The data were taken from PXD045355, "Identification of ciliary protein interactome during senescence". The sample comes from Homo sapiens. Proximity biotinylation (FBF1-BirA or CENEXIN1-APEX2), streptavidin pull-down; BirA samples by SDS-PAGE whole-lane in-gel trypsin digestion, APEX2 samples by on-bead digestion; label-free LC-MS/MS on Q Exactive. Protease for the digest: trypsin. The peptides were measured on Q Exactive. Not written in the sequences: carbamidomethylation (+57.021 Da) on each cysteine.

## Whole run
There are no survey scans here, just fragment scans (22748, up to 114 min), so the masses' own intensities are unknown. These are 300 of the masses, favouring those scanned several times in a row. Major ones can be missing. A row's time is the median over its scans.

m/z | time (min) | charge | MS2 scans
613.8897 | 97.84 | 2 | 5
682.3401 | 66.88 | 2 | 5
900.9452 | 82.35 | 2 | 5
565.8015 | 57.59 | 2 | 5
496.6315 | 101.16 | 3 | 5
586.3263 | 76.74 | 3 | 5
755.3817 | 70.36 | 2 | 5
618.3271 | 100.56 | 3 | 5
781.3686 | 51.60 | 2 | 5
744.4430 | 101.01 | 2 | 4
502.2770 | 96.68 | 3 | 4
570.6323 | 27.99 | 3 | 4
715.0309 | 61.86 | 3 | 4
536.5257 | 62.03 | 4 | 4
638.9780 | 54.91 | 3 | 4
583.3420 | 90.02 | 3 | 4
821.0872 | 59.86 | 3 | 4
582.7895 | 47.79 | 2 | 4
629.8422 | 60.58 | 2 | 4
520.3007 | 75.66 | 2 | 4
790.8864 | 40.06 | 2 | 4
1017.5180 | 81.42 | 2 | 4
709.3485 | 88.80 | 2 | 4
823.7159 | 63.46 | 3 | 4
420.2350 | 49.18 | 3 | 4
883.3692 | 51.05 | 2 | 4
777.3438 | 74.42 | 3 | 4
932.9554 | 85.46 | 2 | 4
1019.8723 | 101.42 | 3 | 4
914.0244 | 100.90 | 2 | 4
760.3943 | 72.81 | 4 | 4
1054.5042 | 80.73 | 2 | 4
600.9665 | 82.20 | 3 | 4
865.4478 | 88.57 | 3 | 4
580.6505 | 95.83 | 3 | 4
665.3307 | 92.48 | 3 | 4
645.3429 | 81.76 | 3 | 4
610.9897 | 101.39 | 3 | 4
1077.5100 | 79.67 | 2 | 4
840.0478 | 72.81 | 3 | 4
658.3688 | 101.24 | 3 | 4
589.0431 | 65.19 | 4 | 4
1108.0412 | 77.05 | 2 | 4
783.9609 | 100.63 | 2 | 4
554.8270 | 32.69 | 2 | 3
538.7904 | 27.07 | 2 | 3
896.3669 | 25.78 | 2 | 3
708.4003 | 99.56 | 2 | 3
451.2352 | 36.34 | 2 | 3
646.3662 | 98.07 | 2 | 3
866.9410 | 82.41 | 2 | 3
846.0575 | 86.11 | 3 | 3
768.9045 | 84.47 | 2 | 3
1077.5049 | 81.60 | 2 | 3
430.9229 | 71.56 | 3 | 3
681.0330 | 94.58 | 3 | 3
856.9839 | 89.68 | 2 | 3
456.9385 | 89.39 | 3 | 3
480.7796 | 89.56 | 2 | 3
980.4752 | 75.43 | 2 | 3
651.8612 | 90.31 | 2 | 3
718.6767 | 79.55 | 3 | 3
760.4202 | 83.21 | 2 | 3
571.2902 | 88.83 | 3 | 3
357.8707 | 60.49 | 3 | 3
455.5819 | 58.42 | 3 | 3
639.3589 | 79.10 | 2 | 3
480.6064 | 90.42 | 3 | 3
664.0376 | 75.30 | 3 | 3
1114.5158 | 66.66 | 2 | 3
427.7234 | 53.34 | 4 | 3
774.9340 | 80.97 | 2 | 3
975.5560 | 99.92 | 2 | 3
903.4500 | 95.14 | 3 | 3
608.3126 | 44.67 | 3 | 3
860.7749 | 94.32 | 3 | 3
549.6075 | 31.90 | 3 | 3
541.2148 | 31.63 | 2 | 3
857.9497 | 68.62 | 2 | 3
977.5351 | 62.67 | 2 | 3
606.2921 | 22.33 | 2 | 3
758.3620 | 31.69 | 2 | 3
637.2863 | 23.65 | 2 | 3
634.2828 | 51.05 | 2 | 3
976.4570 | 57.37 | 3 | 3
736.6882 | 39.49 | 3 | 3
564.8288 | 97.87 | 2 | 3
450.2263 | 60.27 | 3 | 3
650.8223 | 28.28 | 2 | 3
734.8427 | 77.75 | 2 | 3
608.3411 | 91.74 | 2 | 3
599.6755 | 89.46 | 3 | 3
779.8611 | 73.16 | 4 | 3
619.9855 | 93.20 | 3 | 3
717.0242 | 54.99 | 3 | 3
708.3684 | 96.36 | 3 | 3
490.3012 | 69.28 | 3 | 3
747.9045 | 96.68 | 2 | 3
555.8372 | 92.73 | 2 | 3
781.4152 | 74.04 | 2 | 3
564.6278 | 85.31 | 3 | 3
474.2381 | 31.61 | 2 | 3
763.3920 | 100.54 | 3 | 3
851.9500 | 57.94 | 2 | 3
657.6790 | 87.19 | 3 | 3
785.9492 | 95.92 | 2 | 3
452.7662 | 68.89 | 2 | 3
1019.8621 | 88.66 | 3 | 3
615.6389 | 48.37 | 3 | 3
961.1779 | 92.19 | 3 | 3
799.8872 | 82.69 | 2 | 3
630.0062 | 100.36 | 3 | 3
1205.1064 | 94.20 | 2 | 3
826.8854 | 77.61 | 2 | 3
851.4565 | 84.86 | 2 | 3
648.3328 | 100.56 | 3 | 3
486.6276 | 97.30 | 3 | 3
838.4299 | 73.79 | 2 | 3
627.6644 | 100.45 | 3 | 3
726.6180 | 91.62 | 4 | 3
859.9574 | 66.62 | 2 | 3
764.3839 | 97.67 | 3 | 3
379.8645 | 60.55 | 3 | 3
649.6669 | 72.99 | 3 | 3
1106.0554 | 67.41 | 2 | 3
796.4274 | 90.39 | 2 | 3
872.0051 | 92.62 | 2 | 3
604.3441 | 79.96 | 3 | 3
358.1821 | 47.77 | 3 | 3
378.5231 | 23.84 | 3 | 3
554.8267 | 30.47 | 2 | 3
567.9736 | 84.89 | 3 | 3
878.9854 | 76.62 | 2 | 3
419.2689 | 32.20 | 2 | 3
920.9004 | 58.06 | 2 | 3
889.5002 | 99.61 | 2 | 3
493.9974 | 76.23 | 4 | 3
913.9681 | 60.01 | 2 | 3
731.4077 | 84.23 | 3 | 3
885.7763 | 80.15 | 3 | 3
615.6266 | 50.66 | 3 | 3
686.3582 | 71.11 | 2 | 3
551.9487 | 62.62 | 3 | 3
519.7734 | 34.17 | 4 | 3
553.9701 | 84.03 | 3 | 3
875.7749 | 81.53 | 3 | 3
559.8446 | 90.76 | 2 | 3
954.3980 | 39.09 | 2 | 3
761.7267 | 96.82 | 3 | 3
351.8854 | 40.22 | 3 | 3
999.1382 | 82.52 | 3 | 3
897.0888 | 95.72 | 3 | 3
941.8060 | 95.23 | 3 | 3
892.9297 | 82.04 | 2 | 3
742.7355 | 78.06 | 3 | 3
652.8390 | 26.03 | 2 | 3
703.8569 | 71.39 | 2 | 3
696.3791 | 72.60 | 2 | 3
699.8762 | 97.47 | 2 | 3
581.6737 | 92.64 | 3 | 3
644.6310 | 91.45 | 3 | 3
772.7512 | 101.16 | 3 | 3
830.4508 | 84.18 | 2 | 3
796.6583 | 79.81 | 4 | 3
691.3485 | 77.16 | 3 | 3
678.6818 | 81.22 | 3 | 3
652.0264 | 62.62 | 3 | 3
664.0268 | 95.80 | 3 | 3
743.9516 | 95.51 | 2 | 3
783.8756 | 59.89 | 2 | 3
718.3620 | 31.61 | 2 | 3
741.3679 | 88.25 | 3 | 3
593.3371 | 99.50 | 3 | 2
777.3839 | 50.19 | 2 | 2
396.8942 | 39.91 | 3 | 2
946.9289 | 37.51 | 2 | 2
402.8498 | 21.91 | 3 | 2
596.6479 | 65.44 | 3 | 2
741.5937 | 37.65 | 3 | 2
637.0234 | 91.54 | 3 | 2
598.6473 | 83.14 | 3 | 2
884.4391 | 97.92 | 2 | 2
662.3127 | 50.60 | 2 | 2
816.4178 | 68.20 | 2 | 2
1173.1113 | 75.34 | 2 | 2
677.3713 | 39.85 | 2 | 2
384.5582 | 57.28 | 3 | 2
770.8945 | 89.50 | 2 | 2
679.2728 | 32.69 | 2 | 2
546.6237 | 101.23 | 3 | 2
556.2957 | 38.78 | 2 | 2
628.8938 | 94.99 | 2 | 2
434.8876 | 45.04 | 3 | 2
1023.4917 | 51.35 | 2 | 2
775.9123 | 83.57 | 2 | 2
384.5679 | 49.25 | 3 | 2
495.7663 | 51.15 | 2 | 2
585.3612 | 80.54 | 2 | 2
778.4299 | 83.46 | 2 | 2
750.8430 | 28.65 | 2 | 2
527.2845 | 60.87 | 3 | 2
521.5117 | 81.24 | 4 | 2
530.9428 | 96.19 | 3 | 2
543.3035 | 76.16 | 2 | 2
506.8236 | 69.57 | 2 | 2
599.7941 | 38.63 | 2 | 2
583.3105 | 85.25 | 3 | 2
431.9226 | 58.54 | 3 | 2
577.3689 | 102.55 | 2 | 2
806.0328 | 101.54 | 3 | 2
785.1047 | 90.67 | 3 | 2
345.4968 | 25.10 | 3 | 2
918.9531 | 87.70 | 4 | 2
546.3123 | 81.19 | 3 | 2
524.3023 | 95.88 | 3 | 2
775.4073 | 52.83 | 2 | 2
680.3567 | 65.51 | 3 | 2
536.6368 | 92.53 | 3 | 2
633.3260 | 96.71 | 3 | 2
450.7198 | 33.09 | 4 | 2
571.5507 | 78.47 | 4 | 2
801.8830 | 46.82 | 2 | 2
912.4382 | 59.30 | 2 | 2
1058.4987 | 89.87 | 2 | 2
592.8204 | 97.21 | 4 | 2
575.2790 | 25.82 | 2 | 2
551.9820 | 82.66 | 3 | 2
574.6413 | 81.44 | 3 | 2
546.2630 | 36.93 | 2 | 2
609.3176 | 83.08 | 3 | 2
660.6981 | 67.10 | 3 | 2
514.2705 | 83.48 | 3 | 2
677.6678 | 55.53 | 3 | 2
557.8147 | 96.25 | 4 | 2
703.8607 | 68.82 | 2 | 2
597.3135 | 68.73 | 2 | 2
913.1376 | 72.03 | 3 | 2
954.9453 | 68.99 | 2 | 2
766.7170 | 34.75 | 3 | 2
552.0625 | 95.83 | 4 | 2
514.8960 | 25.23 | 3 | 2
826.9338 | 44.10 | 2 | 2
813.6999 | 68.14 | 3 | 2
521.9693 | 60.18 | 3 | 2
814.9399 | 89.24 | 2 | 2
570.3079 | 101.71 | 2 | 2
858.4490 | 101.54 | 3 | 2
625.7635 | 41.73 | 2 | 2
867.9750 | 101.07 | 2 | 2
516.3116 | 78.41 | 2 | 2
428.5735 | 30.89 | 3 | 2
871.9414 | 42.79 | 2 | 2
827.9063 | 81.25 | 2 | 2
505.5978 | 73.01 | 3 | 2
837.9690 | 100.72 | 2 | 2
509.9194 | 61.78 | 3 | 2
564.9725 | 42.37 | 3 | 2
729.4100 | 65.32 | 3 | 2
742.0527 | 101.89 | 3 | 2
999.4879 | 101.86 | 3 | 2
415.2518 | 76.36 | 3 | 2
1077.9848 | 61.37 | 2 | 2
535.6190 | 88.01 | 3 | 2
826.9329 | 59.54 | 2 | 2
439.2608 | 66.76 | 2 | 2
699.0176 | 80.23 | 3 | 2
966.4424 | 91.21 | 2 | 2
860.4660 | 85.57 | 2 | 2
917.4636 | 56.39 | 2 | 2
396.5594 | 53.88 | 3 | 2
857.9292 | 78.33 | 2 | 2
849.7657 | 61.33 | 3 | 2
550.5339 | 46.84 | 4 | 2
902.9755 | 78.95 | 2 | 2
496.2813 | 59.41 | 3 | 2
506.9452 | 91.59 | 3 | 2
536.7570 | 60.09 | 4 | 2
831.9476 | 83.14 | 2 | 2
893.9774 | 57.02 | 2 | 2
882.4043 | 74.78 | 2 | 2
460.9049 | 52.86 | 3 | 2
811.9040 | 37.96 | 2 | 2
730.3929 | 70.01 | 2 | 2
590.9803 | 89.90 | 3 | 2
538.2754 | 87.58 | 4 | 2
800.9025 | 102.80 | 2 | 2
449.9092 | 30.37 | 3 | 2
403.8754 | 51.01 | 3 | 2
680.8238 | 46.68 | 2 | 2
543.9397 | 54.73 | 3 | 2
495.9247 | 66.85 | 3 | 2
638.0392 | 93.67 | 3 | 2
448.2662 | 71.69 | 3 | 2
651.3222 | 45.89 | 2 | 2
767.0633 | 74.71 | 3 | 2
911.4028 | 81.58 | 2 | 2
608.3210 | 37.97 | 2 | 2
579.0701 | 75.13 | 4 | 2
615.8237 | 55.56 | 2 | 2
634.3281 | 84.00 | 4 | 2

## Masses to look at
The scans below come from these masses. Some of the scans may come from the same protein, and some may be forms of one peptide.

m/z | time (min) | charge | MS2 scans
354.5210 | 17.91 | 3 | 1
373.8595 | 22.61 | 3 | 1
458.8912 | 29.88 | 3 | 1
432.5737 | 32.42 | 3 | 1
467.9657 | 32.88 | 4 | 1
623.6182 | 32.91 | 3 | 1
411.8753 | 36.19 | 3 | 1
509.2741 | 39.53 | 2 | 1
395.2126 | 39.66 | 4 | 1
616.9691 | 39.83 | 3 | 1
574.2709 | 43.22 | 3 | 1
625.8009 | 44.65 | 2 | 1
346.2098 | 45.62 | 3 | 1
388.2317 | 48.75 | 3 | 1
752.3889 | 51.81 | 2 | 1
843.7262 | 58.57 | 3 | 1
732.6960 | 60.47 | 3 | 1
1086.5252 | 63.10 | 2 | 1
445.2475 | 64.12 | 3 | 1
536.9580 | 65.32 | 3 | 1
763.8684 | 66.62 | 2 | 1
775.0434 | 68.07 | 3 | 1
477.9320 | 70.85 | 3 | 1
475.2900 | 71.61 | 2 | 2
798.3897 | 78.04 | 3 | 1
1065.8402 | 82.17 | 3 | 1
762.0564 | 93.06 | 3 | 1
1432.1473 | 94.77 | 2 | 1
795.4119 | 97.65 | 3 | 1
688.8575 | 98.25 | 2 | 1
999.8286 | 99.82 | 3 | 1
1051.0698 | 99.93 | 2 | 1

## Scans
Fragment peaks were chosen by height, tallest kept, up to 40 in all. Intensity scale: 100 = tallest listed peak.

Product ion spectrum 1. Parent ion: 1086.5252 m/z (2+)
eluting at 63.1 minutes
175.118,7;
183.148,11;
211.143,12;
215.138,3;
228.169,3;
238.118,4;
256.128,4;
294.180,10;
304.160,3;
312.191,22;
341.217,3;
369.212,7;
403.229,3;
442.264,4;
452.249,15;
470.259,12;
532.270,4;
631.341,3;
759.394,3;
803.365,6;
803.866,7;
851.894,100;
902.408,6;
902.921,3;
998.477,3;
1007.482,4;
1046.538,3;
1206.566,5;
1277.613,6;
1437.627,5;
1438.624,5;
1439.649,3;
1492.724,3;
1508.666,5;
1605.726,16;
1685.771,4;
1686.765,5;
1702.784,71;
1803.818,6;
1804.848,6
Interpretation: GTPLTPPACACSSLQVEVER - high
Peak labels: 175.118 [y1], 304.160 [y2], 403.229 [y3], 532.270 [y4], 631.341 [y5], 759.394 [y6], 1046.538 [y9], 1206.566 [y10], 1277.613 [y11], 1437.627 [y12], 1508.666 [y13], 1605.726 [y14], 803.365 [y14++], 1702.784 [y15], 851.894 [y15++], 1803.818 [y16], 902.408 [y16++], 1007.482 [y18++], 256.128 [b3], 369.212 [b4], 470.259 [b5], 1685.771 [y15-NH3], 998.477 [y18-H2O++], 238.118 [b3-H2O], 452.249 [b5-H2O], 341.217 [a4], 442.264 [a5], 183.148 [PL-CO internal], 211.143 [PL internal], 215.138 [LT internal], 294.180 [TPL-H2O internal], 312.191 [TPL internal], 803.866 [y14++ 13C], 1438.624 [y12 13C], 1686.765 [y15-NH3 13C]

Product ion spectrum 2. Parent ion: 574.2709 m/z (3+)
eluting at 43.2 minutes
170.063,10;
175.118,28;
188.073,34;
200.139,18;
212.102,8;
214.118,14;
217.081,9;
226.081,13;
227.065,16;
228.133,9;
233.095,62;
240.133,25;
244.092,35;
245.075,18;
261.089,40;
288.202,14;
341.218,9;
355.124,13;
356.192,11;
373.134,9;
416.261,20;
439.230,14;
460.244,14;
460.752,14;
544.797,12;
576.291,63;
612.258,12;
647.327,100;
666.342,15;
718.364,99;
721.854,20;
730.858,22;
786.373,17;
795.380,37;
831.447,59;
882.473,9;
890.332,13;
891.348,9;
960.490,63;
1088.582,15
Interpretation: MEENEKELAACQLR - high
Peak labels: 175.118 [y1], 288.202 [y2], 416.261 [y3], 576.291 [y4], 647.327 [y5], 718.364 [y6], 831.447 [y7], 960.490 [y8], 1088.582 [y9], 544.797 [y9++], 666.342 [y11++], 730.858 [y12++], 795.380 [y13++], 261.089 [b2], 721.854 [y12-H2O++], 786.373 [y13-H2O++], 233.095 [a2], 226.081 [EN-H2O internal], 244.092 [EN internal], 355.124 [EEN-H2O internal], 373.134 [EEN internal]

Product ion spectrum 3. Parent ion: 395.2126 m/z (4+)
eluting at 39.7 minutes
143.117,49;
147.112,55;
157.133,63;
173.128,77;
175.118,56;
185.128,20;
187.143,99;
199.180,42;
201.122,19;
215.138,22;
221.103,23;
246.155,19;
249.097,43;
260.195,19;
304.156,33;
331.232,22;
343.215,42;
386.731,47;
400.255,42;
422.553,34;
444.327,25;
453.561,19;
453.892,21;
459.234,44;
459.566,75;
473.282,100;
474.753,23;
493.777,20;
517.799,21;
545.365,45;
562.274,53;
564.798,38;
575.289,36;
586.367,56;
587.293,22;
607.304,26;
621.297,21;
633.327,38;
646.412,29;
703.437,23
Interpretation: ALQHYQNHLNIAR - high
Peak labels: 175.118 [y1], 246.155 [y2], 473.282 [y4], 586.367 [y5], 564.798 [y9++], 633.327 [y10++], 422.553 [y10+++], 185.128 [b2], 474.753 [y8-NH3++], 157.133 [a2]

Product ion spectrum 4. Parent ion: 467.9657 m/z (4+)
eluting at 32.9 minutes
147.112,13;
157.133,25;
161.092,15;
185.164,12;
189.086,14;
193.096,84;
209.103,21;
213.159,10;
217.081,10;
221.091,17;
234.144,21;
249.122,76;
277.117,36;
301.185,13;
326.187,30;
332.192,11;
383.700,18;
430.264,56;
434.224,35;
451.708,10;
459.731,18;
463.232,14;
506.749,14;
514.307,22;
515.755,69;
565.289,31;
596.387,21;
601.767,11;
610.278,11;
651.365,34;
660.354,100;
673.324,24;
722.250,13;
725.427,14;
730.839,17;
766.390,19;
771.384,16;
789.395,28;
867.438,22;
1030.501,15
Interpretation: GYTSDSEVYTDHGRPGK - high
Peak labels: 147.112 [y1], 301.185 [y3], 514.307 [y5], 651.365 [y6], 326.187 [y6++], 766.390 [y7], 383.700 [y7++], 867.438 [y8], 434.224 [y8++], 1030.501 [y9], 515.755 [y9++], 565.289 [y10++], 673.324 [y12++], 730.839 [y13++], 221.091 [b2], 506.749 [y9-H2O++], 193.096 [a2], 161.092 [TS-CO internal], 189.086 [TS internal], 217.081 [SE internal]

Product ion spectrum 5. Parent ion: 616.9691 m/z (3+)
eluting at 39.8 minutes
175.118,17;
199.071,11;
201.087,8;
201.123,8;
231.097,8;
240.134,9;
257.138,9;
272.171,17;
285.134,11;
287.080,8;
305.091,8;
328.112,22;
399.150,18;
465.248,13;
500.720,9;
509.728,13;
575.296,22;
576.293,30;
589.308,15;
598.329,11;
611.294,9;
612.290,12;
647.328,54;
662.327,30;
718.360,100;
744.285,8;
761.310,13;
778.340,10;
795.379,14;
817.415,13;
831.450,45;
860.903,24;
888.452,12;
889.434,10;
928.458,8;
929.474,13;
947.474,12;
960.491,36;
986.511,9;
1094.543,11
Relative to scan 2, the neutral mass is about 128.09 Da heavier. The peaks in common include that scan's y1, y4, y5, y6, y7, y8 and y13++.
Interpretation: KMEENEKELAACQLR - high
Peak labels: 175.118 [y1], 576.293 [y4], 647.328 [y5], 718.360 [y6], 831.450 [y7], 960.491 [y8], 795.379 [y13++], 860.903 [y14++], 761.310 [b6], 509.728 [b8++], 744.285 [b6-NH3], 500.720 [b8-H2O++], 611.294 [precursor-NH3+++]
Apparently also in the isolation window: CSGPGLSPGM(+15.99)VR [z=2] - 305.091 [b3], 575.296 [y5], 662.327 [y6], 986.511 [y10]

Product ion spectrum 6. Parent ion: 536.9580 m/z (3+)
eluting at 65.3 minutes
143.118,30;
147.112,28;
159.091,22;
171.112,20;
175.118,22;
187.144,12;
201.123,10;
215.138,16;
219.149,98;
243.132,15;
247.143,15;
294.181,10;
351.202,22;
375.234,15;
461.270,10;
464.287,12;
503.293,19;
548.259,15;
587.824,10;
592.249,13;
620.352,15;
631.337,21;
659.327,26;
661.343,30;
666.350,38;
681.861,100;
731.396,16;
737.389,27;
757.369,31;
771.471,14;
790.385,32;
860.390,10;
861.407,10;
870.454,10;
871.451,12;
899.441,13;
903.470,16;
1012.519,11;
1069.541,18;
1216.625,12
Interpretation: FVTSCSRPPLLGFK - high
Peak labels: 147.112 [y1], 294.181 [y2], 351.202 [y3], 464.287 [y4], 771.471 [y7], 587.824 [y10++], 631.337 [y11++], 681.861 [y12++], 731.396 [y13++], 247.143 [b2], 219.149 [a2]
Apparently also in the isolation window: KLEAAEDIAYQLSR [z=3] - 175.118 [y1], 375.234 [y3], 503.293 [y4], 737.389 [y6], 757.369 [b7], 870.454 [b8]

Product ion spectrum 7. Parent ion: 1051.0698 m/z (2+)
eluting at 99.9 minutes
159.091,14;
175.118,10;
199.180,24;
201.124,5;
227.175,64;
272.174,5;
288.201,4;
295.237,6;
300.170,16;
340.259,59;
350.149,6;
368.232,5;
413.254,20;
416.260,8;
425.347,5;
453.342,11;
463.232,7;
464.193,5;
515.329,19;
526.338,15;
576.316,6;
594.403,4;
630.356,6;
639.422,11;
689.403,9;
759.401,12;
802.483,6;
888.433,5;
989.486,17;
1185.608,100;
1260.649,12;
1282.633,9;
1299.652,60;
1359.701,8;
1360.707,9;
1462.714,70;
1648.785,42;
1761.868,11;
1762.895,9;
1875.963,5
Interpretation: LILLWYNPVTEEDVQLR - high
Peak labels: 175.118 [y1], 288.201 [y2], 416.260 [y3], 515.329 [y4], 630.356 [y5], 759.401 [y6], 888.433 [y7], 989.486 [y8], 1185.608 [y10], 1299.652 [y11], 1462.714 [y12], 1648.785 [y13], 1761.868 [y14], 227.175 [b2], 340.259 [b3], 453.342 [b4], 639.422 [b5], 802.483 [b6], 1282.633 [y11-NH3], 199.180 [a2], 425.347 [a4], 201.124 [VT internal], 272.174 [LW-CO internal], 300.170 [LW internal], 350.149 [WY internal], 413.254 [LLW internal], 463.232 [LWY internal], 464.193 [WYN internal], 526.338 [ILLW internal], 576.316 [LLWY internal], 159.091 [imm. W]

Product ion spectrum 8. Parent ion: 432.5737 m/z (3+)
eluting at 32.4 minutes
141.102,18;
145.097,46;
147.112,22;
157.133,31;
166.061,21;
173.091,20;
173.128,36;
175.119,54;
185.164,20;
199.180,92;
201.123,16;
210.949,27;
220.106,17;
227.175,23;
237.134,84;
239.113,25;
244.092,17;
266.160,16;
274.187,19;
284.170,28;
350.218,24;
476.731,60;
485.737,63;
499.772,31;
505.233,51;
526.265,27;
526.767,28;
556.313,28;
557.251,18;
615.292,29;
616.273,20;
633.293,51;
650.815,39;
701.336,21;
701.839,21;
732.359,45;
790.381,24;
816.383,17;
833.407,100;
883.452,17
Interpretation: IIVHTVQSQDR - high
Peak labels: 175.119 [y1], 505.233 [y4], 633.293 [y5], 732.359 [y6], 833.407 [y7], 485.737 [y8++], 227.175 [b2], 816.383 [y7-NH3], 476.731 [y8-H2O++], 526.265 [y9-H2O++], 199.180 [a2], 173.128 [TV-CO internal], 201.123 [TV internal], 237.134 [VH internal], 239.113 [HT internal], 244.092 [QD internal], 350.218 [IVH internal], 526.767 [y9-H2O++ 13C]

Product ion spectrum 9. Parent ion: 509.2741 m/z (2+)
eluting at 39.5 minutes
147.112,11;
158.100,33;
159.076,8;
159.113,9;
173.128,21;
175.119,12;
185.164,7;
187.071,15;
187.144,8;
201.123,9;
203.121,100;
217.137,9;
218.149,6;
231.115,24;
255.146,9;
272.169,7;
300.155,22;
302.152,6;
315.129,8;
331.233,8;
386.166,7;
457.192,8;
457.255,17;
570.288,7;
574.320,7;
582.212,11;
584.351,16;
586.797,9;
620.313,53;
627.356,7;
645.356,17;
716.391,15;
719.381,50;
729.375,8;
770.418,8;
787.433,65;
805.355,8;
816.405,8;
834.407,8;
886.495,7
Interpretation: MVAAANEIAK - high
Peak labels: 147.112 [y1], 218.149 [y2], 331.233 [y3], 574.320 [y5], 645.356 [y6], 716.391 [y7], 787.433 [y8], 886.495 [y9], 231.115 [b2], 302.152 [b3], 201.123 [y2-NH3], 203.121 [a2], 315.129 [ANE internal], 386.166 [AANE internal]

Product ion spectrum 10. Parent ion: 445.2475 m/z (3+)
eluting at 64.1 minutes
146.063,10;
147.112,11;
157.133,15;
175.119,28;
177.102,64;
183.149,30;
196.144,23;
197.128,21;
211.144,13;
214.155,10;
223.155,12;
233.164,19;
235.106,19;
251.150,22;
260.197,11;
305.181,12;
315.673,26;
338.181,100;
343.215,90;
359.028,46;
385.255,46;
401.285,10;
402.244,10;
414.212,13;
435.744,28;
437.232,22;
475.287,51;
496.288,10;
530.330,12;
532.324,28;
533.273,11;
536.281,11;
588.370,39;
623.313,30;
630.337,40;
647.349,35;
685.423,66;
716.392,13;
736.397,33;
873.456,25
Interpretation: IAYIHLVADYR - high
Peak labels: 175.119 [y1], 338.181 [y2], 623.313 [y5], 736.397 [y6], 873.456 [y7], 437.232 [y7++], 157.133 [a2], 414.212 [YIH internal]
Apparently also in the isolation window: GFPLGLSAK [z=2] - 147.112 [y1], 305.181 [y3], 475.287 [y5], 588.370 [y6], 685.423 [y7]

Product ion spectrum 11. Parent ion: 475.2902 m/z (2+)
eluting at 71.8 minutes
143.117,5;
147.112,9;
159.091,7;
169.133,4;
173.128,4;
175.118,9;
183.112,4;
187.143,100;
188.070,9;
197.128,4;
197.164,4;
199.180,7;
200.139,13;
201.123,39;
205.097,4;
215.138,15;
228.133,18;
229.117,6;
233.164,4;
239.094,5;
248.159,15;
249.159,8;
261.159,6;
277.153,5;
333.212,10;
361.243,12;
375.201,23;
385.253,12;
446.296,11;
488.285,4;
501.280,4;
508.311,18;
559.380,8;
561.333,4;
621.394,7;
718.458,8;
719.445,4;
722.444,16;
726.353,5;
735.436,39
Interpretation: TLNIFLTK - high
Peak labels: 147.112 [y1], 248.159 [y2], 361.243 [y3], 508.311 [y4], 621.394 [y5], 735.436 [y6], 215.138 [b2], 197.128 [b2-H2O], 187.143 [a2], 200.139 [LN-CO internal], 228.133 [LN internal], 233.164 [IF-CO internal], 261.159 [IF internal], 375.201 [NIF internal], 488.285 [LNIF internal]

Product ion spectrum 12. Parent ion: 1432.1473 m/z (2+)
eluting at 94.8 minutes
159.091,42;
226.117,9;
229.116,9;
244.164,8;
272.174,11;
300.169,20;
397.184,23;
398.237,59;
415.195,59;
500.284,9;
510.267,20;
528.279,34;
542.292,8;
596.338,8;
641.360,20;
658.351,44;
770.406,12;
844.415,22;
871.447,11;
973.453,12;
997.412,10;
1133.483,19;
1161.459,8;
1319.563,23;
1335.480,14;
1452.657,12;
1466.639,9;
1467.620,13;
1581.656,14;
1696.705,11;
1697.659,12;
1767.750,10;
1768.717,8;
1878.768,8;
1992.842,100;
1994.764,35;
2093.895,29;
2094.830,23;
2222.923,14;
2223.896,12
Interpretation: EVWLLETPQADDFWCEGEPYPGPK - high
Peak labels: 244.164 [y2], 398.237 [y4], 658.351 [y6], 844.415 [y8], 973.453 [y9], 1133.483 [y10], 1319.563 [y11], 1466.639 [y12], 1581.656 [y13], 1696.705 [y14], 1992.842 [y17], 2093.895 [y18], 2222.923 [y19], 229.116 [b2], 415.195 [b3], 528.279 [b4], 641.360 [b5], 770.406 [b6], 871.447 [b7], 1878.768 [y16-NH3], 397.184 [b3-H2O], 510.267 [b4-H2O], 500.284 [a4], 226.117 [PQ internal], 272.174 [WL-CO internal], 300.169 [WL internal], 542.292 [WLLE internal], 159.091 [imm. W]

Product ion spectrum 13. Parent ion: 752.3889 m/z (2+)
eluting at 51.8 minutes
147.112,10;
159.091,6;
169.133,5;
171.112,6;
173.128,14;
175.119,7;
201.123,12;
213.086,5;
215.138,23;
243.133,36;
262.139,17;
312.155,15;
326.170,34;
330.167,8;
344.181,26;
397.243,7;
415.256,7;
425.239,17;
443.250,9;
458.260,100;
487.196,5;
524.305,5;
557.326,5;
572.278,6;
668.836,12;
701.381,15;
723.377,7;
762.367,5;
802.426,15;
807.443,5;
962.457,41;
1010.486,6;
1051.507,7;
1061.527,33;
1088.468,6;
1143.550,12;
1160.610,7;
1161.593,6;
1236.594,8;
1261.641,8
Interpretation: LETVVCTGSVPVDK - high
Peak labels: 147.112 [y1], 262.139 [y2], 458.260 [y4], 557.326 [y5], 701.381 [y7], 802.426 [y8], 962.457 [y9], 1061.527 [y10], 1261.641 [y12], 243.133 [b2], 344.181 [b3], 443.250 [b4], 326.170 [b3-H2O], 425.239 [b4-H2O], 524.305 [b5-H2O], 215.138 [a2], 415.256 [a4], 173.128 [TV-CO internal], 201.123 [TV internal], 312.155 [PVD internal], 330.167 [ETV internal]

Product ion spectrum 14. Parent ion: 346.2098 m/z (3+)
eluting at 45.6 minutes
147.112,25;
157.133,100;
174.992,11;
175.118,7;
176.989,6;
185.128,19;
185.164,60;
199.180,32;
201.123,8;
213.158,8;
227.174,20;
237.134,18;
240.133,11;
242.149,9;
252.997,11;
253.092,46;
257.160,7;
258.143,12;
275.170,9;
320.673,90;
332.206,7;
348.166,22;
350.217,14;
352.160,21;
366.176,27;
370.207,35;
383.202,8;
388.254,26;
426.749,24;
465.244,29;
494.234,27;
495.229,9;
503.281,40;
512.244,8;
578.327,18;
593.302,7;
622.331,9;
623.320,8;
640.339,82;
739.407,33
Interpretation: ALLVHDLQK - high
Peak labels: 147.112 [y1], 275.170 [y2], 388.254 [y3], 503.281 [y4], 640.339 [y5], 320.673 [y5++], 739.407 [y6], 370.207 [y6++], 426.749 [y7++], 185.128 [b2], 257.160 [y2-H2O], 258.143 [y2-NH3], 622.331 [y5-H2O], 157.133 [a2], 185.164 [LV-CO internal], 199.180 [LL-CO internal], 213.158 [LV internal], 227.174 [LL internal], 237.134 [VH internal], 242.149 [LQ internal], 253.092 [HD internal], 350.217 [LVH internal], 352.160 [VHD internal], 366.176 [HDL internal], 465.244 [LVHD internal], 494.234 [HDLQ internal]

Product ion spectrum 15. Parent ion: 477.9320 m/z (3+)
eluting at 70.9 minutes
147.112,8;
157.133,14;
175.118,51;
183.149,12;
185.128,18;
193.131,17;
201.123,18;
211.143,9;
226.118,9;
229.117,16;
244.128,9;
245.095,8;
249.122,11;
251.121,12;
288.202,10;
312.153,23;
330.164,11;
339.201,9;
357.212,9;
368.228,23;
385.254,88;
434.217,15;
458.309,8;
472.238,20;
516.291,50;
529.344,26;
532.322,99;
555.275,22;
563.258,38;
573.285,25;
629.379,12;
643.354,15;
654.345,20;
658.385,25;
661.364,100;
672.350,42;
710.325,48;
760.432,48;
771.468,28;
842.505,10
Interpretation: DKLDTVVEFPIR - high
Peak labels: 175.118 [y1], 288.202 [y2], 385.254 [y3], 193.131 [y3++], 532.322 [y4], 661.364 [y5], 760.432 [y6], 244.128 [b2], 357.212 [b3], 472.238 [b4], 573.285 [b5], 672.350 [b6], 368.228 [y3-NH3], 643.354 [y5-H2O], 226.118 [b2-H2O], 339.201 [b3-H2O], 555.275 [b5-H2O], 654.345 [b6-H2O], 183.149 [PI-CO internal], 201.123 [TV internal], 211.143 [PI internal], 229.117 [LD internal], 312.153 [LDT-H2O internal], 330.164 [LDT internal]
Apparently also in the isolation window: LALEALVAR [z=2] - 185.128 [b2], 458.309 [y4], 529.344 [y5], 658.385 [y6], 771.468 [y7], 842.505 [y8]

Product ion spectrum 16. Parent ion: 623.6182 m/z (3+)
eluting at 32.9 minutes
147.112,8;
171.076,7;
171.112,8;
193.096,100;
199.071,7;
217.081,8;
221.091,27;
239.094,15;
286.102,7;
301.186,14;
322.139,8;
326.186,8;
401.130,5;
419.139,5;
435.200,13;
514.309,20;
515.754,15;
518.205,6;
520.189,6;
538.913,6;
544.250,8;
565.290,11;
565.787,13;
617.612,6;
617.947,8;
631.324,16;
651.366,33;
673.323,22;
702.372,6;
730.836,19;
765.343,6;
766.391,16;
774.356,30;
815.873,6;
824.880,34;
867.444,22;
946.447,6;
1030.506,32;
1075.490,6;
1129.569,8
Same neutral mass as scan 4, at another charge and at about the same time. Shared peaks include that scan's y6++, y7, y8, y9, y9++, y10++, y12++ and y13++.
Interpretation: GYTSDSEVYTDHGRPGK - high
Peak labels: 147.112 [y1], 301.186 [y3], 514.309 [y5], 651.366 [y6], 326.186 [y6++], 766.391 [y7], 867.444 [y8], 1030.506 [y9], 515.754 [y9++], 1129.569 [y10], 565.290 [y10++], 673.323 [y12++], 730.836 [y13++], 774.356 [y14++], 824.880 [y15++], 221.091 [b2], 322.139 [b3], 765.343 [y14-H2O++], 815.873 [y15-H2O++], 193.096 [a2], 617.612 [precursor-H2O+++], 617.947 [precursor-NH3+++], 199.071 [SE-H2O internal], 217.081 [SE internal], 419.139 [SDSE internal], 565.787 [y10++ 13C]

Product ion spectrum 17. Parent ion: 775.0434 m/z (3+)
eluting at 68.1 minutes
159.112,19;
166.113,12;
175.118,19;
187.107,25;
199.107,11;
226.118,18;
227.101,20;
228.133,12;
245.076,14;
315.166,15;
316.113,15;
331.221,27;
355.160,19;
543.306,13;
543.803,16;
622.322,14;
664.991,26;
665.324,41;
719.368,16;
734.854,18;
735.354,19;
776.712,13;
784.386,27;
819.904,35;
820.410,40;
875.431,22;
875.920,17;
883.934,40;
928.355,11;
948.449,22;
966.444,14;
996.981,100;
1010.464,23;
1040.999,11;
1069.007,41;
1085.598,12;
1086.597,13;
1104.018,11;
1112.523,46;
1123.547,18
Interpretation: VSGSPEQAVEENLSSYSLDRR - high
Peak labels: 175.118 [y1], 331.221 [y2], 166.113 [y2++], 734.854 [y12++], 784.386 [y13++], 819.904 [y14++], 883.934 [y15++], 948.449 [y16++], 996.981 [y17++], 1069.007 [y19++], 1112.523 [y20++], 187.107 [b2], 1104.018 [y20-NH3++], 226.118 [b3-H2O], 966.444 [b10-H2O], 159.112 [a2], 199.107 [PE-CO internal], 227.101 [PE internal], 228.133 [NL internal], 315.166 [NLS internal], 355.160 [PEQ internal], 735.354 [y12++ 13C], 820.410 [y14++ 13C]

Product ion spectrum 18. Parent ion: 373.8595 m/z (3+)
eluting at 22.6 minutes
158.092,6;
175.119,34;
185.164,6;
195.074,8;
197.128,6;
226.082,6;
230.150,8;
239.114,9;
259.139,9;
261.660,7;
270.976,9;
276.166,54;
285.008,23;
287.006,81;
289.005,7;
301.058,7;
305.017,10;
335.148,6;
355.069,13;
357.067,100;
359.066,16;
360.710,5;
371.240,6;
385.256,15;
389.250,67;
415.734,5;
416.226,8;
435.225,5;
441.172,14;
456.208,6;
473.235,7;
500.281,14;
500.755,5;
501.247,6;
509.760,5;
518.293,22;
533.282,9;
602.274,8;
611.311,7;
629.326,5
Interpretation: TKENEELTR - high
Peak labels: 175.119 [y1], 276.166 [y2], 389.250 [y3], 518.293 [y4], 509.760 [y8++], 230.150 [b2], 473.235 [b4], 602.274 [b5], 158.092 [y1-NH3], 259.139 [y2-NH3], 371.240 [y3-H2O], 500.281 [y4-H2O], 629.326 [y5-H2O], 500.755 [y8-H2O++], 501.247 [y8-NH3++], 456.208 [b4-NH3]

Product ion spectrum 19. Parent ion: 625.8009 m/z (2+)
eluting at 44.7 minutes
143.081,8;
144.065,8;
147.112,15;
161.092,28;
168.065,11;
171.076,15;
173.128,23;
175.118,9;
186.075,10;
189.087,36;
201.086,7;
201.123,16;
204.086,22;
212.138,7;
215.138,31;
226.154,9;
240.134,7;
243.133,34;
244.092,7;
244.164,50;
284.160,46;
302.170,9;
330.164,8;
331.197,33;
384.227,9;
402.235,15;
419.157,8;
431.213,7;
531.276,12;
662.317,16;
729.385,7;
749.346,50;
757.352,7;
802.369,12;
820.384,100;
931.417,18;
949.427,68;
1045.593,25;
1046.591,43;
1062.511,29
Interpretation: TSLEASMEASPK - high
Peak labels: 147.112 [y1], 244.164 [y2], 331.197 [y3], 402.235 [y4], 531.276 [y5], 662.317 [y6], 749.346 [y7], 820.384 [y8], 949.427 [y9], 1062.511 [y10], 189.087 [b2], 302.170 [b3], 431.213 [b4], 226.154 [y2-H2O], 384.227 [y4-H2O], 802.369 [y8-H2O], 931.417 [y9-H2O], 171.076 [b2-H2O], 284.160 [b3-H2O], 161.092 [a2], 173.128 [SL-CO internal], 201.086 [EA internal], 201.123 [SL internal], 215.138 [LE-CO internal], 243.133 [LE internal], 330.164 [SLE internal], 419.157 [EASM internal]

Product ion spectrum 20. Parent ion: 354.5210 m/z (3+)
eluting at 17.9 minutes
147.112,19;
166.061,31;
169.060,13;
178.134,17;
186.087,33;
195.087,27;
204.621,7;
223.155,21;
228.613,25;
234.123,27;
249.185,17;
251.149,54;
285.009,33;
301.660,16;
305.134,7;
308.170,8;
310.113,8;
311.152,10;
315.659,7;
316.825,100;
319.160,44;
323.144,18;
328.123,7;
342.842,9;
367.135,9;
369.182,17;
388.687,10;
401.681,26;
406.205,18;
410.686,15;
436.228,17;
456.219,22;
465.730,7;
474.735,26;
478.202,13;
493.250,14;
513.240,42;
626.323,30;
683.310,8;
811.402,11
Interpretation: LHGQLGHGDK - high
Peak labels: 147.112 [y1], 319.160 [y3], 456.219 [y4], 228.613 [y4++], 513.240 [y5], 626.323 [y6], 811.402 [y8], 406.205 [y8++], 474.735 [y9++], 316.825 [y9+++], 251.149 [b2], 308.170 [b3], 436.228 [b4], 369.182 [y7-NH3++], 465.730 [y9-H2O++], 223.155 [a2], 186.087 [GQ internal], 195.087 [HG internal], 310.113 [HGD internal], 323.144 [HGQ internal], 367.135 [GHGD internal]

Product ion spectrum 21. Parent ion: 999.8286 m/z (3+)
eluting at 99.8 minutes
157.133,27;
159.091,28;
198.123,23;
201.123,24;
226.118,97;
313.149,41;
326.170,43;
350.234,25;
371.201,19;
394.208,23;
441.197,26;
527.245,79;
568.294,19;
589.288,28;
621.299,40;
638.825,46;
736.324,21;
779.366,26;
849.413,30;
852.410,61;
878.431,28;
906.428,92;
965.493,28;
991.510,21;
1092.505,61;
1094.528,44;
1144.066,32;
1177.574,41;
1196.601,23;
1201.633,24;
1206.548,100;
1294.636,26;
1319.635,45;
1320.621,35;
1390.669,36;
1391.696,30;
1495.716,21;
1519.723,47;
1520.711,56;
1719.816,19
Interpretation: ALPQSVDPLDIETVEAINWGLDSYSHK - high
Peak labels: 371.201 [y3], 621.299 [y5], 736.324 [y6], 849.413 [y7], 906.428 [y8], 1092.505 [y9], 1206.548 [y10], 1319.635 [y11], 1390.669 [y12], 1519.723 [y13], 1719.816 [y15], 1144.066 [y20++], 1294.636 [y23++], 157.133 [a2], 198.123 [PQ-CO internal], 201.123 [TV internal], 226.118 [PQ internal], 313.149 [PQS internal], 326.170 [DPL internal], 441.197 [DPLD internal], 527.245 [PQSVD internal], 568.294 [PLDIE internal], 159.091 [imm. W]

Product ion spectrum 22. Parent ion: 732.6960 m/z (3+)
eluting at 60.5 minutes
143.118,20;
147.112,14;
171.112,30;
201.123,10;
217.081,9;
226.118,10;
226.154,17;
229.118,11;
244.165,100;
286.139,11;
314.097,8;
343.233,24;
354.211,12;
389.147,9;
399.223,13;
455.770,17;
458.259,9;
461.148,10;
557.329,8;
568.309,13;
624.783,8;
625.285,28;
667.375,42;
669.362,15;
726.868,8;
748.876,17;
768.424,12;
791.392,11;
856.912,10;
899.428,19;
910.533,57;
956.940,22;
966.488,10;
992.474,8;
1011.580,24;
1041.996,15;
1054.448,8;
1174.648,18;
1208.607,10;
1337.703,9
Interpretation: LGLDSEEDYYTPQKVDVPK - high
Peak labels: 147.112 [y1], 244.165 [y2], 343.233 [y3], 458.259 [y4], 557.329 [y5], 910.533 [y8], 455.770 [y8++], 1011.580 [y9], 1174.648 [y10], 1337.703 [y11], 669.362 [y11++], 726.868 [y12++], 791.392 [y13++], 899.428 [y15++], 956.940 [y16++], 1041.996 [y18++], 171.112 [b2], 399.223 [b4], 226.154 [y2-H2O], 143.118 [a2], 201.123 [LD-CO internal], 217.081 [SE internal], 226.118 [PQ internal], 229.118 [LD internal], 286.139 [GLD internal], 354.211 [PQK internal], 461.148 [DSEE internal], 568.309 [PQKVD internal], 667.375 [PQKVDV internal]

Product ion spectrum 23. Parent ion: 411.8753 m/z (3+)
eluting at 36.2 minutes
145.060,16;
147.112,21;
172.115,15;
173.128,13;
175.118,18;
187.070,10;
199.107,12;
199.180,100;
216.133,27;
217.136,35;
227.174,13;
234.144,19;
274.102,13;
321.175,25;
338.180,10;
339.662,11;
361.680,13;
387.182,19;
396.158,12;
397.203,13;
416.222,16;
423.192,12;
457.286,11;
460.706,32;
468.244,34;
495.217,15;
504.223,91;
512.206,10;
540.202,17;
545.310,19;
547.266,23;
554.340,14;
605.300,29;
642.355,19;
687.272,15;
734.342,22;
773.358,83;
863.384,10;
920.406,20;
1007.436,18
Interpretation: LISGEEHFSSK - high
Peak labels: 147.112 [y1], 234.144 [y2], 321.175 [y3], 468.244 [y4], 605.300 [y5], 734.342 [y6], 863.384 [y7], 920.406 [y8], 460.706 [y8++], 1007.436 [y9], 504.223 [y9++], 227.174 [b2], 216.133 [y2-H2O], 423.192 [y7-H2O++], 495.217 [y9-H2O++], 199.180 [a2], 145.060 [SG internal], 187.070 [GE internal], 274.102 [SGE internal], 387.182 [ISGE internal]

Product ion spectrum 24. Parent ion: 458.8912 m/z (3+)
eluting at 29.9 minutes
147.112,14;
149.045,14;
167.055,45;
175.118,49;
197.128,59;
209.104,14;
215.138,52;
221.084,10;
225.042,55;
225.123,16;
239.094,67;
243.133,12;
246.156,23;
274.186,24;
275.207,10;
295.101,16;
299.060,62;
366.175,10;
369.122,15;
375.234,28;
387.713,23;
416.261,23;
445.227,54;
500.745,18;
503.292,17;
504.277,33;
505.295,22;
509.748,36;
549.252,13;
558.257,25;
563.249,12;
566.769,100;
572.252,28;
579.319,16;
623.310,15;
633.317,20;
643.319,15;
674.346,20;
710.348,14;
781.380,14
Interpretation: ELNEDRDSGIAR - high
Peak labels: 175.118 [y1], 246.156 [y2], 416.261 [y4], 503.292 [y5], 387.713 [y7++], 445.227 [y8++], 509.748 [y9++], 566.769 [y10++], 623.310 [y11++], 243.133 [b2], 500.745 [y9-H2O++], 558.257 [y10-NH3++], 225.123 [b2-H2O], 215.138 [a2]

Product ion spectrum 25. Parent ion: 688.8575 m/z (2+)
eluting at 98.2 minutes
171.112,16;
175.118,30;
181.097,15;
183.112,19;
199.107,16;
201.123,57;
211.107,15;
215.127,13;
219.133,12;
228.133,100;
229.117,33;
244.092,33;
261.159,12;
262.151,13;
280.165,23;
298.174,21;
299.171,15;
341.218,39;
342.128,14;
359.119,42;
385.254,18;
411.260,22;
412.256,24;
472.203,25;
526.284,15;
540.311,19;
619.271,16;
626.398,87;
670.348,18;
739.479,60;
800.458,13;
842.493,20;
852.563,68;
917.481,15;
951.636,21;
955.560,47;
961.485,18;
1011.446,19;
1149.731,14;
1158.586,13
Interpretation: LNLAQFLNEDLS - high
Peak labels: 219.133 [y2], 228.133 [b2], 341.218 [b3], 412.256 [b4], 540.311 [b5], 800.458 [b7], 1158.586 [b10], 201.123 [y2-H2O], 211.107 [b2-NH3], 670.348 [b6-NH3], 299.171 [NLA internal], 359.119 [NED internal], 472.203 [LNED internal]

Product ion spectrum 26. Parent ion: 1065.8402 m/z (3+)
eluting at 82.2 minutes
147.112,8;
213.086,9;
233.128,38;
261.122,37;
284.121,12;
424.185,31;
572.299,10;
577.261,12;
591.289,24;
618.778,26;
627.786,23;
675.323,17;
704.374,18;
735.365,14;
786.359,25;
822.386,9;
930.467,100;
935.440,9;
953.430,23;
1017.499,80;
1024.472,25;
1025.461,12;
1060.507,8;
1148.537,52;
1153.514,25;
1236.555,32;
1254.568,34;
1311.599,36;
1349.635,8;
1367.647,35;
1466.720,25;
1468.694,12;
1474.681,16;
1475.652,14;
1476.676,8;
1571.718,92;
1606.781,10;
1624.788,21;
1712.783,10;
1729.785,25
Interpretation: KLNSEYSMAETLVGTPYYMSPELCQGVK - high
Peak labels: 147.112 [y1], 591.289 [y5], 704.374 [y6], 930.467 [y8], 1017.499 [y9], 1148.537 [y10], 1311.599 [y11], 1474.681 [y12], 1571.718 [y13], 786.359 [y13++], 1729.785 [y15], 572.299 [b5], 735.365 [b6], 822.386 [b7], 953.430 [b8], 1024.472 [b9], 1153.514 [b10], 577.261 [b10++], 1254.568 [b11], 627.786 [b11++], 1367.647 [b12], 1466.720 [b13], 1624.788 [b15], 1475.652 [b26++], 1236.555 [b11-H2O], 618.778 [b11-H2O++], 1349.635 [b12-H2O], 675.323 [b12-H2O++], 1606.781 [b15-H2O], 233.128 [PY-CO internal], 261.122 [PY internal], 424.185 [PYY internal]

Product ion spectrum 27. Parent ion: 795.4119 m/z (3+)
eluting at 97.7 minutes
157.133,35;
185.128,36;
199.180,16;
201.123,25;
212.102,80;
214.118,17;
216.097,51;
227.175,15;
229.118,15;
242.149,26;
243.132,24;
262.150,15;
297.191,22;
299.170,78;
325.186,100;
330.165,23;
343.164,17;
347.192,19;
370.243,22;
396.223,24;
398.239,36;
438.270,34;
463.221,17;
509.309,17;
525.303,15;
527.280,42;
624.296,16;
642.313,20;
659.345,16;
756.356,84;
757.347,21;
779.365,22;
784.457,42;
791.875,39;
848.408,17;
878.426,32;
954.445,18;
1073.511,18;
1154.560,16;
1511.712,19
Interpretation: ALYDLLIAPMEGGLMHSSGPVGR - fairly high
Peak labels: 659.345 [y7], 1154.560 [y12], 642.313 [y13++], 1511.712 [y15], 756.356 [y15++], 791.875 [y16++], 848.408 [y17++], 185.128 [b2], 463.221 [b4], 779.365 [y8-NH3], 784.457 [b7-H2O], 157.133 [a2]
Apparently also in the isolation window: ALNVEPDGTGLTCSLAPNIISQL [z=3] - 299.170 [b3], 347.192 [y3], 398.239 [b4], 527.280 [b5], 954.445 [b10]

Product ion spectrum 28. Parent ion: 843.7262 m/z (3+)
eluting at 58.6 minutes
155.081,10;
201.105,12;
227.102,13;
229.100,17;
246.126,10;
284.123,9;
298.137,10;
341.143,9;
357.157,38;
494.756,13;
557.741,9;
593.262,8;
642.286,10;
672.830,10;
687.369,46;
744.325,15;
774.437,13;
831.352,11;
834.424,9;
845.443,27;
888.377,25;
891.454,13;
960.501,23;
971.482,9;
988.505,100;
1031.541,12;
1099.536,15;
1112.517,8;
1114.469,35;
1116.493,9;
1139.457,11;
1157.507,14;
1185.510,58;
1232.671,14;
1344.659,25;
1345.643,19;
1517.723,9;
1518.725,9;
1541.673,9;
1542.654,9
Interpretation: GASDRDAASGPEAPMQPGFPENLSK - fairly high
Peak labels: 687.369 [y6], 834.424 [y7], 891.454 [y8], 988.505 [y9], 494.756 [y9++], 1344.659 [y12], 672.830 [y12++], 744.325 [b8], 831.352 [b9], 888.377 [b10], 1114.469 [b12], 557.741 [b12++], 1185.510 [b13], 593.262 [b13++], 1541.673 [b16], 971.482 [y9-NH3], 1099.536 [y10-NH3], 1157.507 [a13], 155.081 [GP internal], 201.105 [PM-CO internal], 227.102 [PE internal], 229.100 [PM internal], 284.123 [GPE internal], 298.137 [PEA internal], 341.143 [PEN internal], 357.157 [PMQ internal], 642.286 [PGFPEN internal]

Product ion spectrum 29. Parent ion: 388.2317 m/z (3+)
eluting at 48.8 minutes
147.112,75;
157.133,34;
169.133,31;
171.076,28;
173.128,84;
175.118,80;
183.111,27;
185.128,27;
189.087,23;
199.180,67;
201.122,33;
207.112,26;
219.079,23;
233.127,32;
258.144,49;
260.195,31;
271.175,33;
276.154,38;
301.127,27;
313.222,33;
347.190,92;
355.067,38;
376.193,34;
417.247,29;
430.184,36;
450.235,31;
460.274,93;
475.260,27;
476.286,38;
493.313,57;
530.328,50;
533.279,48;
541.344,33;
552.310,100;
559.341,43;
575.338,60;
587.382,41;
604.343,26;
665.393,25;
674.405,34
Interpretation: KLAYQVLAEK - high
Peak labels: 147.112 [y1], 276.154 [y2], 347.190 [y3], 460.274 [y4], 559.341 [y5], 313.222 [b3], 476.286 [b4], 604.343 [b5], 258.144 [y2-H2O]

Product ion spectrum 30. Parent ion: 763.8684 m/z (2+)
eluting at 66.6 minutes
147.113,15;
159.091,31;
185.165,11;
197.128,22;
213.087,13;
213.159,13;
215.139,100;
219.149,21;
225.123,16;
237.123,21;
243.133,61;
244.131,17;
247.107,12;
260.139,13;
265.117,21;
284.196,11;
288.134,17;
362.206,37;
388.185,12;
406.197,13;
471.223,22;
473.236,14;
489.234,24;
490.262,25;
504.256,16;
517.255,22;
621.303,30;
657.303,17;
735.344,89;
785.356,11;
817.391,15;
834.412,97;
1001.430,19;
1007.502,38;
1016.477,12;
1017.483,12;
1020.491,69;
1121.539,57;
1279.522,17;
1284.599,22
Interpretation: ELYTWVNMQGGTK - high
Peak labels: 147.113 [y1], 362.206 [y4], 490.262 [y5], 621.303 [y6], 735.344 [y7], 834.412 [y8], 1020.491 [y9], 1121.539 [y10], 1284.599 [y11], 243.133 [b2], 406.197 [b3], 473.236 [y5-NH3], 817.391 [y8-NH3], 225.123 [b2-H2O], 388.185 [b3-H2O], 489.234 [b4-H2O], 215.139 [a2], 237.123 [YT-CO internal], 247.107 [YT-H2O internal], 260.139 [TW-CO internal], 265.117 [YT internal], 288.134 [TW internal], 159.091 [imm. W]

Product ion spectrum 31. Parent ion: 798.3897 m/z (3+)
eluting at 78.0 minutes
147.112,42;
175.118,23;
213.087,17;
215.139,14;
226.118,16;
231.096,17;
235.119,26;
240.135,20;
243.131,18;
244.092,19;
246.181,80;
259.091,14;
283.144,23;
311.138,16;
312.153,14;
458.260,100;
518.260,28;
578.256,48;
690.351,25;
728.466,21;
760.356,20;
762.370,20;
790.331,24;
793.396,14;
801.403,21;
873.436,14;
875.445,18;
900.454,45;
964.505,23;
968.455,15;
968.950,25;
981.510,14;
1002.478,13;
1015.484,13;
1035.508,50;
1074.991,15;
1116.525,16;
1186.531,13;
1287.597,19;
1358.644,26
Interpretation: KELEEMIENLEPHIDDPDVK - fairly high
Peak labels: 147.112 [y1], 246.181 [y2], 458.260 [y4], 801.403 [y7], 1035.508 [y9], 518.260 [y9++], 760.356 [b6], 873.436 [b7], 1002.478 [b8], 1116.525 [b9], 1358.644 [b11], 968.455 [b16++], 240.135 [b2-H2O], 213.087 [DP internal], 215.139 [EL-CO internal], 231.096 [EE-CO internal], 235.119 [PH internal], 243.131 [EL internal], 244.092 [EN internal], 259.091 [EE internal], 312.153 [PDV internal], 578.256 [PHIDD internal], 968.950 [b16++ 13C]

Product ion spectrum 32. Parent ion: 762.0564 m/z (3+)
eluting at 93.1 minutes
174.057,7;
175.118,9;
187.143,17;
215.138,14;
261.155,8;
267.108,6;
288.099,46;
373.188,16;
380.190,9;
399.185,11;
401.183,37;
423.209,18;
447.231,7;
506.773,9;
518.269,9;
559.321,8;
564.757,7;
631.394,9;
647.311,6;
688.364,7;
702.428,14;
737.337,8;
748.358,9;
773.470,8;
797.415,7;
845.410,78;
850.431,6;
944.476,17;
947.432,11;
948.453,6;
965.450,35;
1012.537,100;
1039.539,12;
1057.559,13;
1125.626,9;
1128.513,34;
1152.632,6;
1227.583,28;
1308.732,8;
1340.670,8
Interpretation: EHLIDELDYVLVPTEAWNK - high
Peak labels: 261.155 [y2], 447.231 [y3], 518.269 [y4], 647.311 [y5], 748.358 [y6], 845.410 [y7], 423.209 [y7++], 944.476 [y8], 1057.559 [y9], 267.108 [b2], 380.190 [b3], 737.337 [b6], 850.431 [b7], 965.450 [b8], 1128.513 [b9], 564.757 [b9++], 1227.583 [b10], 1340.670 [b11], 947.432 [b8-H2O], 399.185 [PTEA internal]

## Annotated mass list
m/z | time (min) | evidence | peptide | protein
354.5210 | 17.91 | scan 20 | LHGQLGHGDK | NEK9
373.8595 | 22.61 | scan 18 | TKENEELTR | TACC3
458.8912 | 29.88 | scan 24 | ELNEDRDSGIAR | FNIP1
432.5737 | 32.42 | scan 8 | IIVHTVQSQDR | CHUK
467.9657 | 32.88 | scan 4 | GYTSDSEVYTDHGRPGK | GBF1
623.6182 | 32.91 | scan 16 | GYTSDSEVYTDHGRPGK | GBF1
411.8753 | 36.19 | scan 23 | LISGEEHFSSK | DCUN1D5
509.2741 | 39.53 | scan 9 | MVAAANEIAK | MAP7D3
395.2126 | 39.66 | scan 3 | ALQHYQNHLNIAR | TTC28
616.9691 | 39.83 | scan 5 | KMEENEKELAACQLR | KIF5B
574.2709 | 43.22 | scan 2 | MEENEKELAACQLR | KIF5B
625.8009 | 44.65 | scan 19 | TSLEASMEASPK | MAP7D3
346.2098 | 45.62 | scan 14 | ALLVHDLQK | GBF1
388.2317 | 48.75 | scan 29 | KLAYQVLAEK | NCAPG
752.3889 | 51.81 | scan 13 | LETVVCTGSVPVDK | FNIP1
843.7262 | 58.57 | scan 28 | GASDRDAASGPEAPMQPGFPENLSK | ADO
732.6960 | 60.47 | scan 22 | LGLDSEEDYYTPQKVDVPK | NEK9
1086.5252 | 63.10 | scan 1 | GTPLTPPACACSSLQVEVER | NEK9
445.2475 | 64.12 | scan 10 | IAYIHLVADYR | UBE3C
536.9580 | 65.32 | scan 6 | FVTSCSRPPLLGFK | UBE3C
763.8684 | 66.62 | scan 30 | ELYTWVNMQGGTK | NEK9
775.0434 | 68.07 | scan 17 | VSGSPEQAVEENLSSYSLDRR | TACC3
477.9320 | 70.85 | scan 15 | DKLDTVVEFPIR | USP4
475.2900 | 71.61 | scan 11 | TLNIFLTK | NEK9
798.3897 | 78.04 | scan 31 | KELEEMIENLEPHIDDPDVK | PPP4R1
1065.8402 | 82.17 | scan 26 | KLNSEYSMAETLVGTPYYMSPELCQGVK | NEK9
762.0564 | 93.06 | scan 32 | EHLIDELDYVLVPTEAWNK | USP4
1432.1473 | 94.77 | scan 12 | EVWLLETPQADDFWCEGEPYPGPK | ADO
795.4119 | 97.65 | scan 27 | ALYDLLIAPMEGGLMHSSGPVGR | TTC28
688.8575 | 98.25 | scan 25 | LNLAQFLNEDLS | NCAPG
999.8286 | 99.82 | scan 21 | ALPQSVDPLDIETVEAINWGLDSYSHK | FHIP2A
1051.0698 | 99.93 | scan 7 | LILLWYNPVTEEDVQLR | NCAPG

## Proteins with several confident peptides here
- Scans 1, 11, 20, 22, 26 and 30: 6 peptides of Serine/threonine-protein kinase Nek9 (NEK9, Q8TD19). These scans cover residues 179-186, 200-227, 389-411, 512-530 and 882-901 of its 979 residues.
- Scans 2 and 5: 2 peptides of Kinesin-1 heavy chain (KIF5B, P33176). These scans cover residues 621-635 of its 963 residues.
- Scans 3 and 27: 2 peptides of Tetratricopeptide repeat protein 28 (TTC28, Q96AY4). These scans cover residues 573-585 and 1395-1417 of its 2481 residues.
- Scans 4, 14 and 16: 2 peptides of Golgi-specific brefeldin A-resistance guanine nucleotide exchange factor 1 (GBF1, Q92538). These scans cover residues 1316-1332 and 1572-1580 of its 1860 residues.
- Scans 6 and 10: 2 peptides of Ubiquitin-protein ligase E3C (UBE3C, Q15386). These scans cover residues 917-927 and 1014-1027 of its 1083 residues.
- Scans 7, 25 and 29: 3 peptides of Condensin complex subunit 3 (NCAPG, Q9BPX3). These scans cover residues 226-235, 733-749 and 1004-1015 of its 1015 residues.
- Scans 9 and 19: 2 peptides of MAP7 domain-containing protein 3 (MAP7D3, Q8IWC1). These scans cover residues 23-32 and 452-463 of its 876 residues.
- Scans 12 and 28: 2 peptides of 2-aminoethanethiol dioxygenase (ADO, Q96SZ5). These scans cover residues 29-53 and 244-267 of its 270 residues.
- Scans 13 and 24: 2 peptides of Folliculin-interacting protein 1 (FNIP1, Q8TF40). These scans cover residues 247-258 and 678-691 of its 1166 residues.
- Scans 15 and 32: 2 peptides of Ubiquitin carboxyl-terminal hydrolase 4 (USP4, Q13107). These scans cover residues 85-103 and 836-847 of its 963 residues.
- Scans 17 and 18: 2 peptides of Transforming acidic coiled-coil-containing protein 3 (TACC3, Q9Y6A5). These scans cover residues 174-194 and 818-826 of its 838 residues.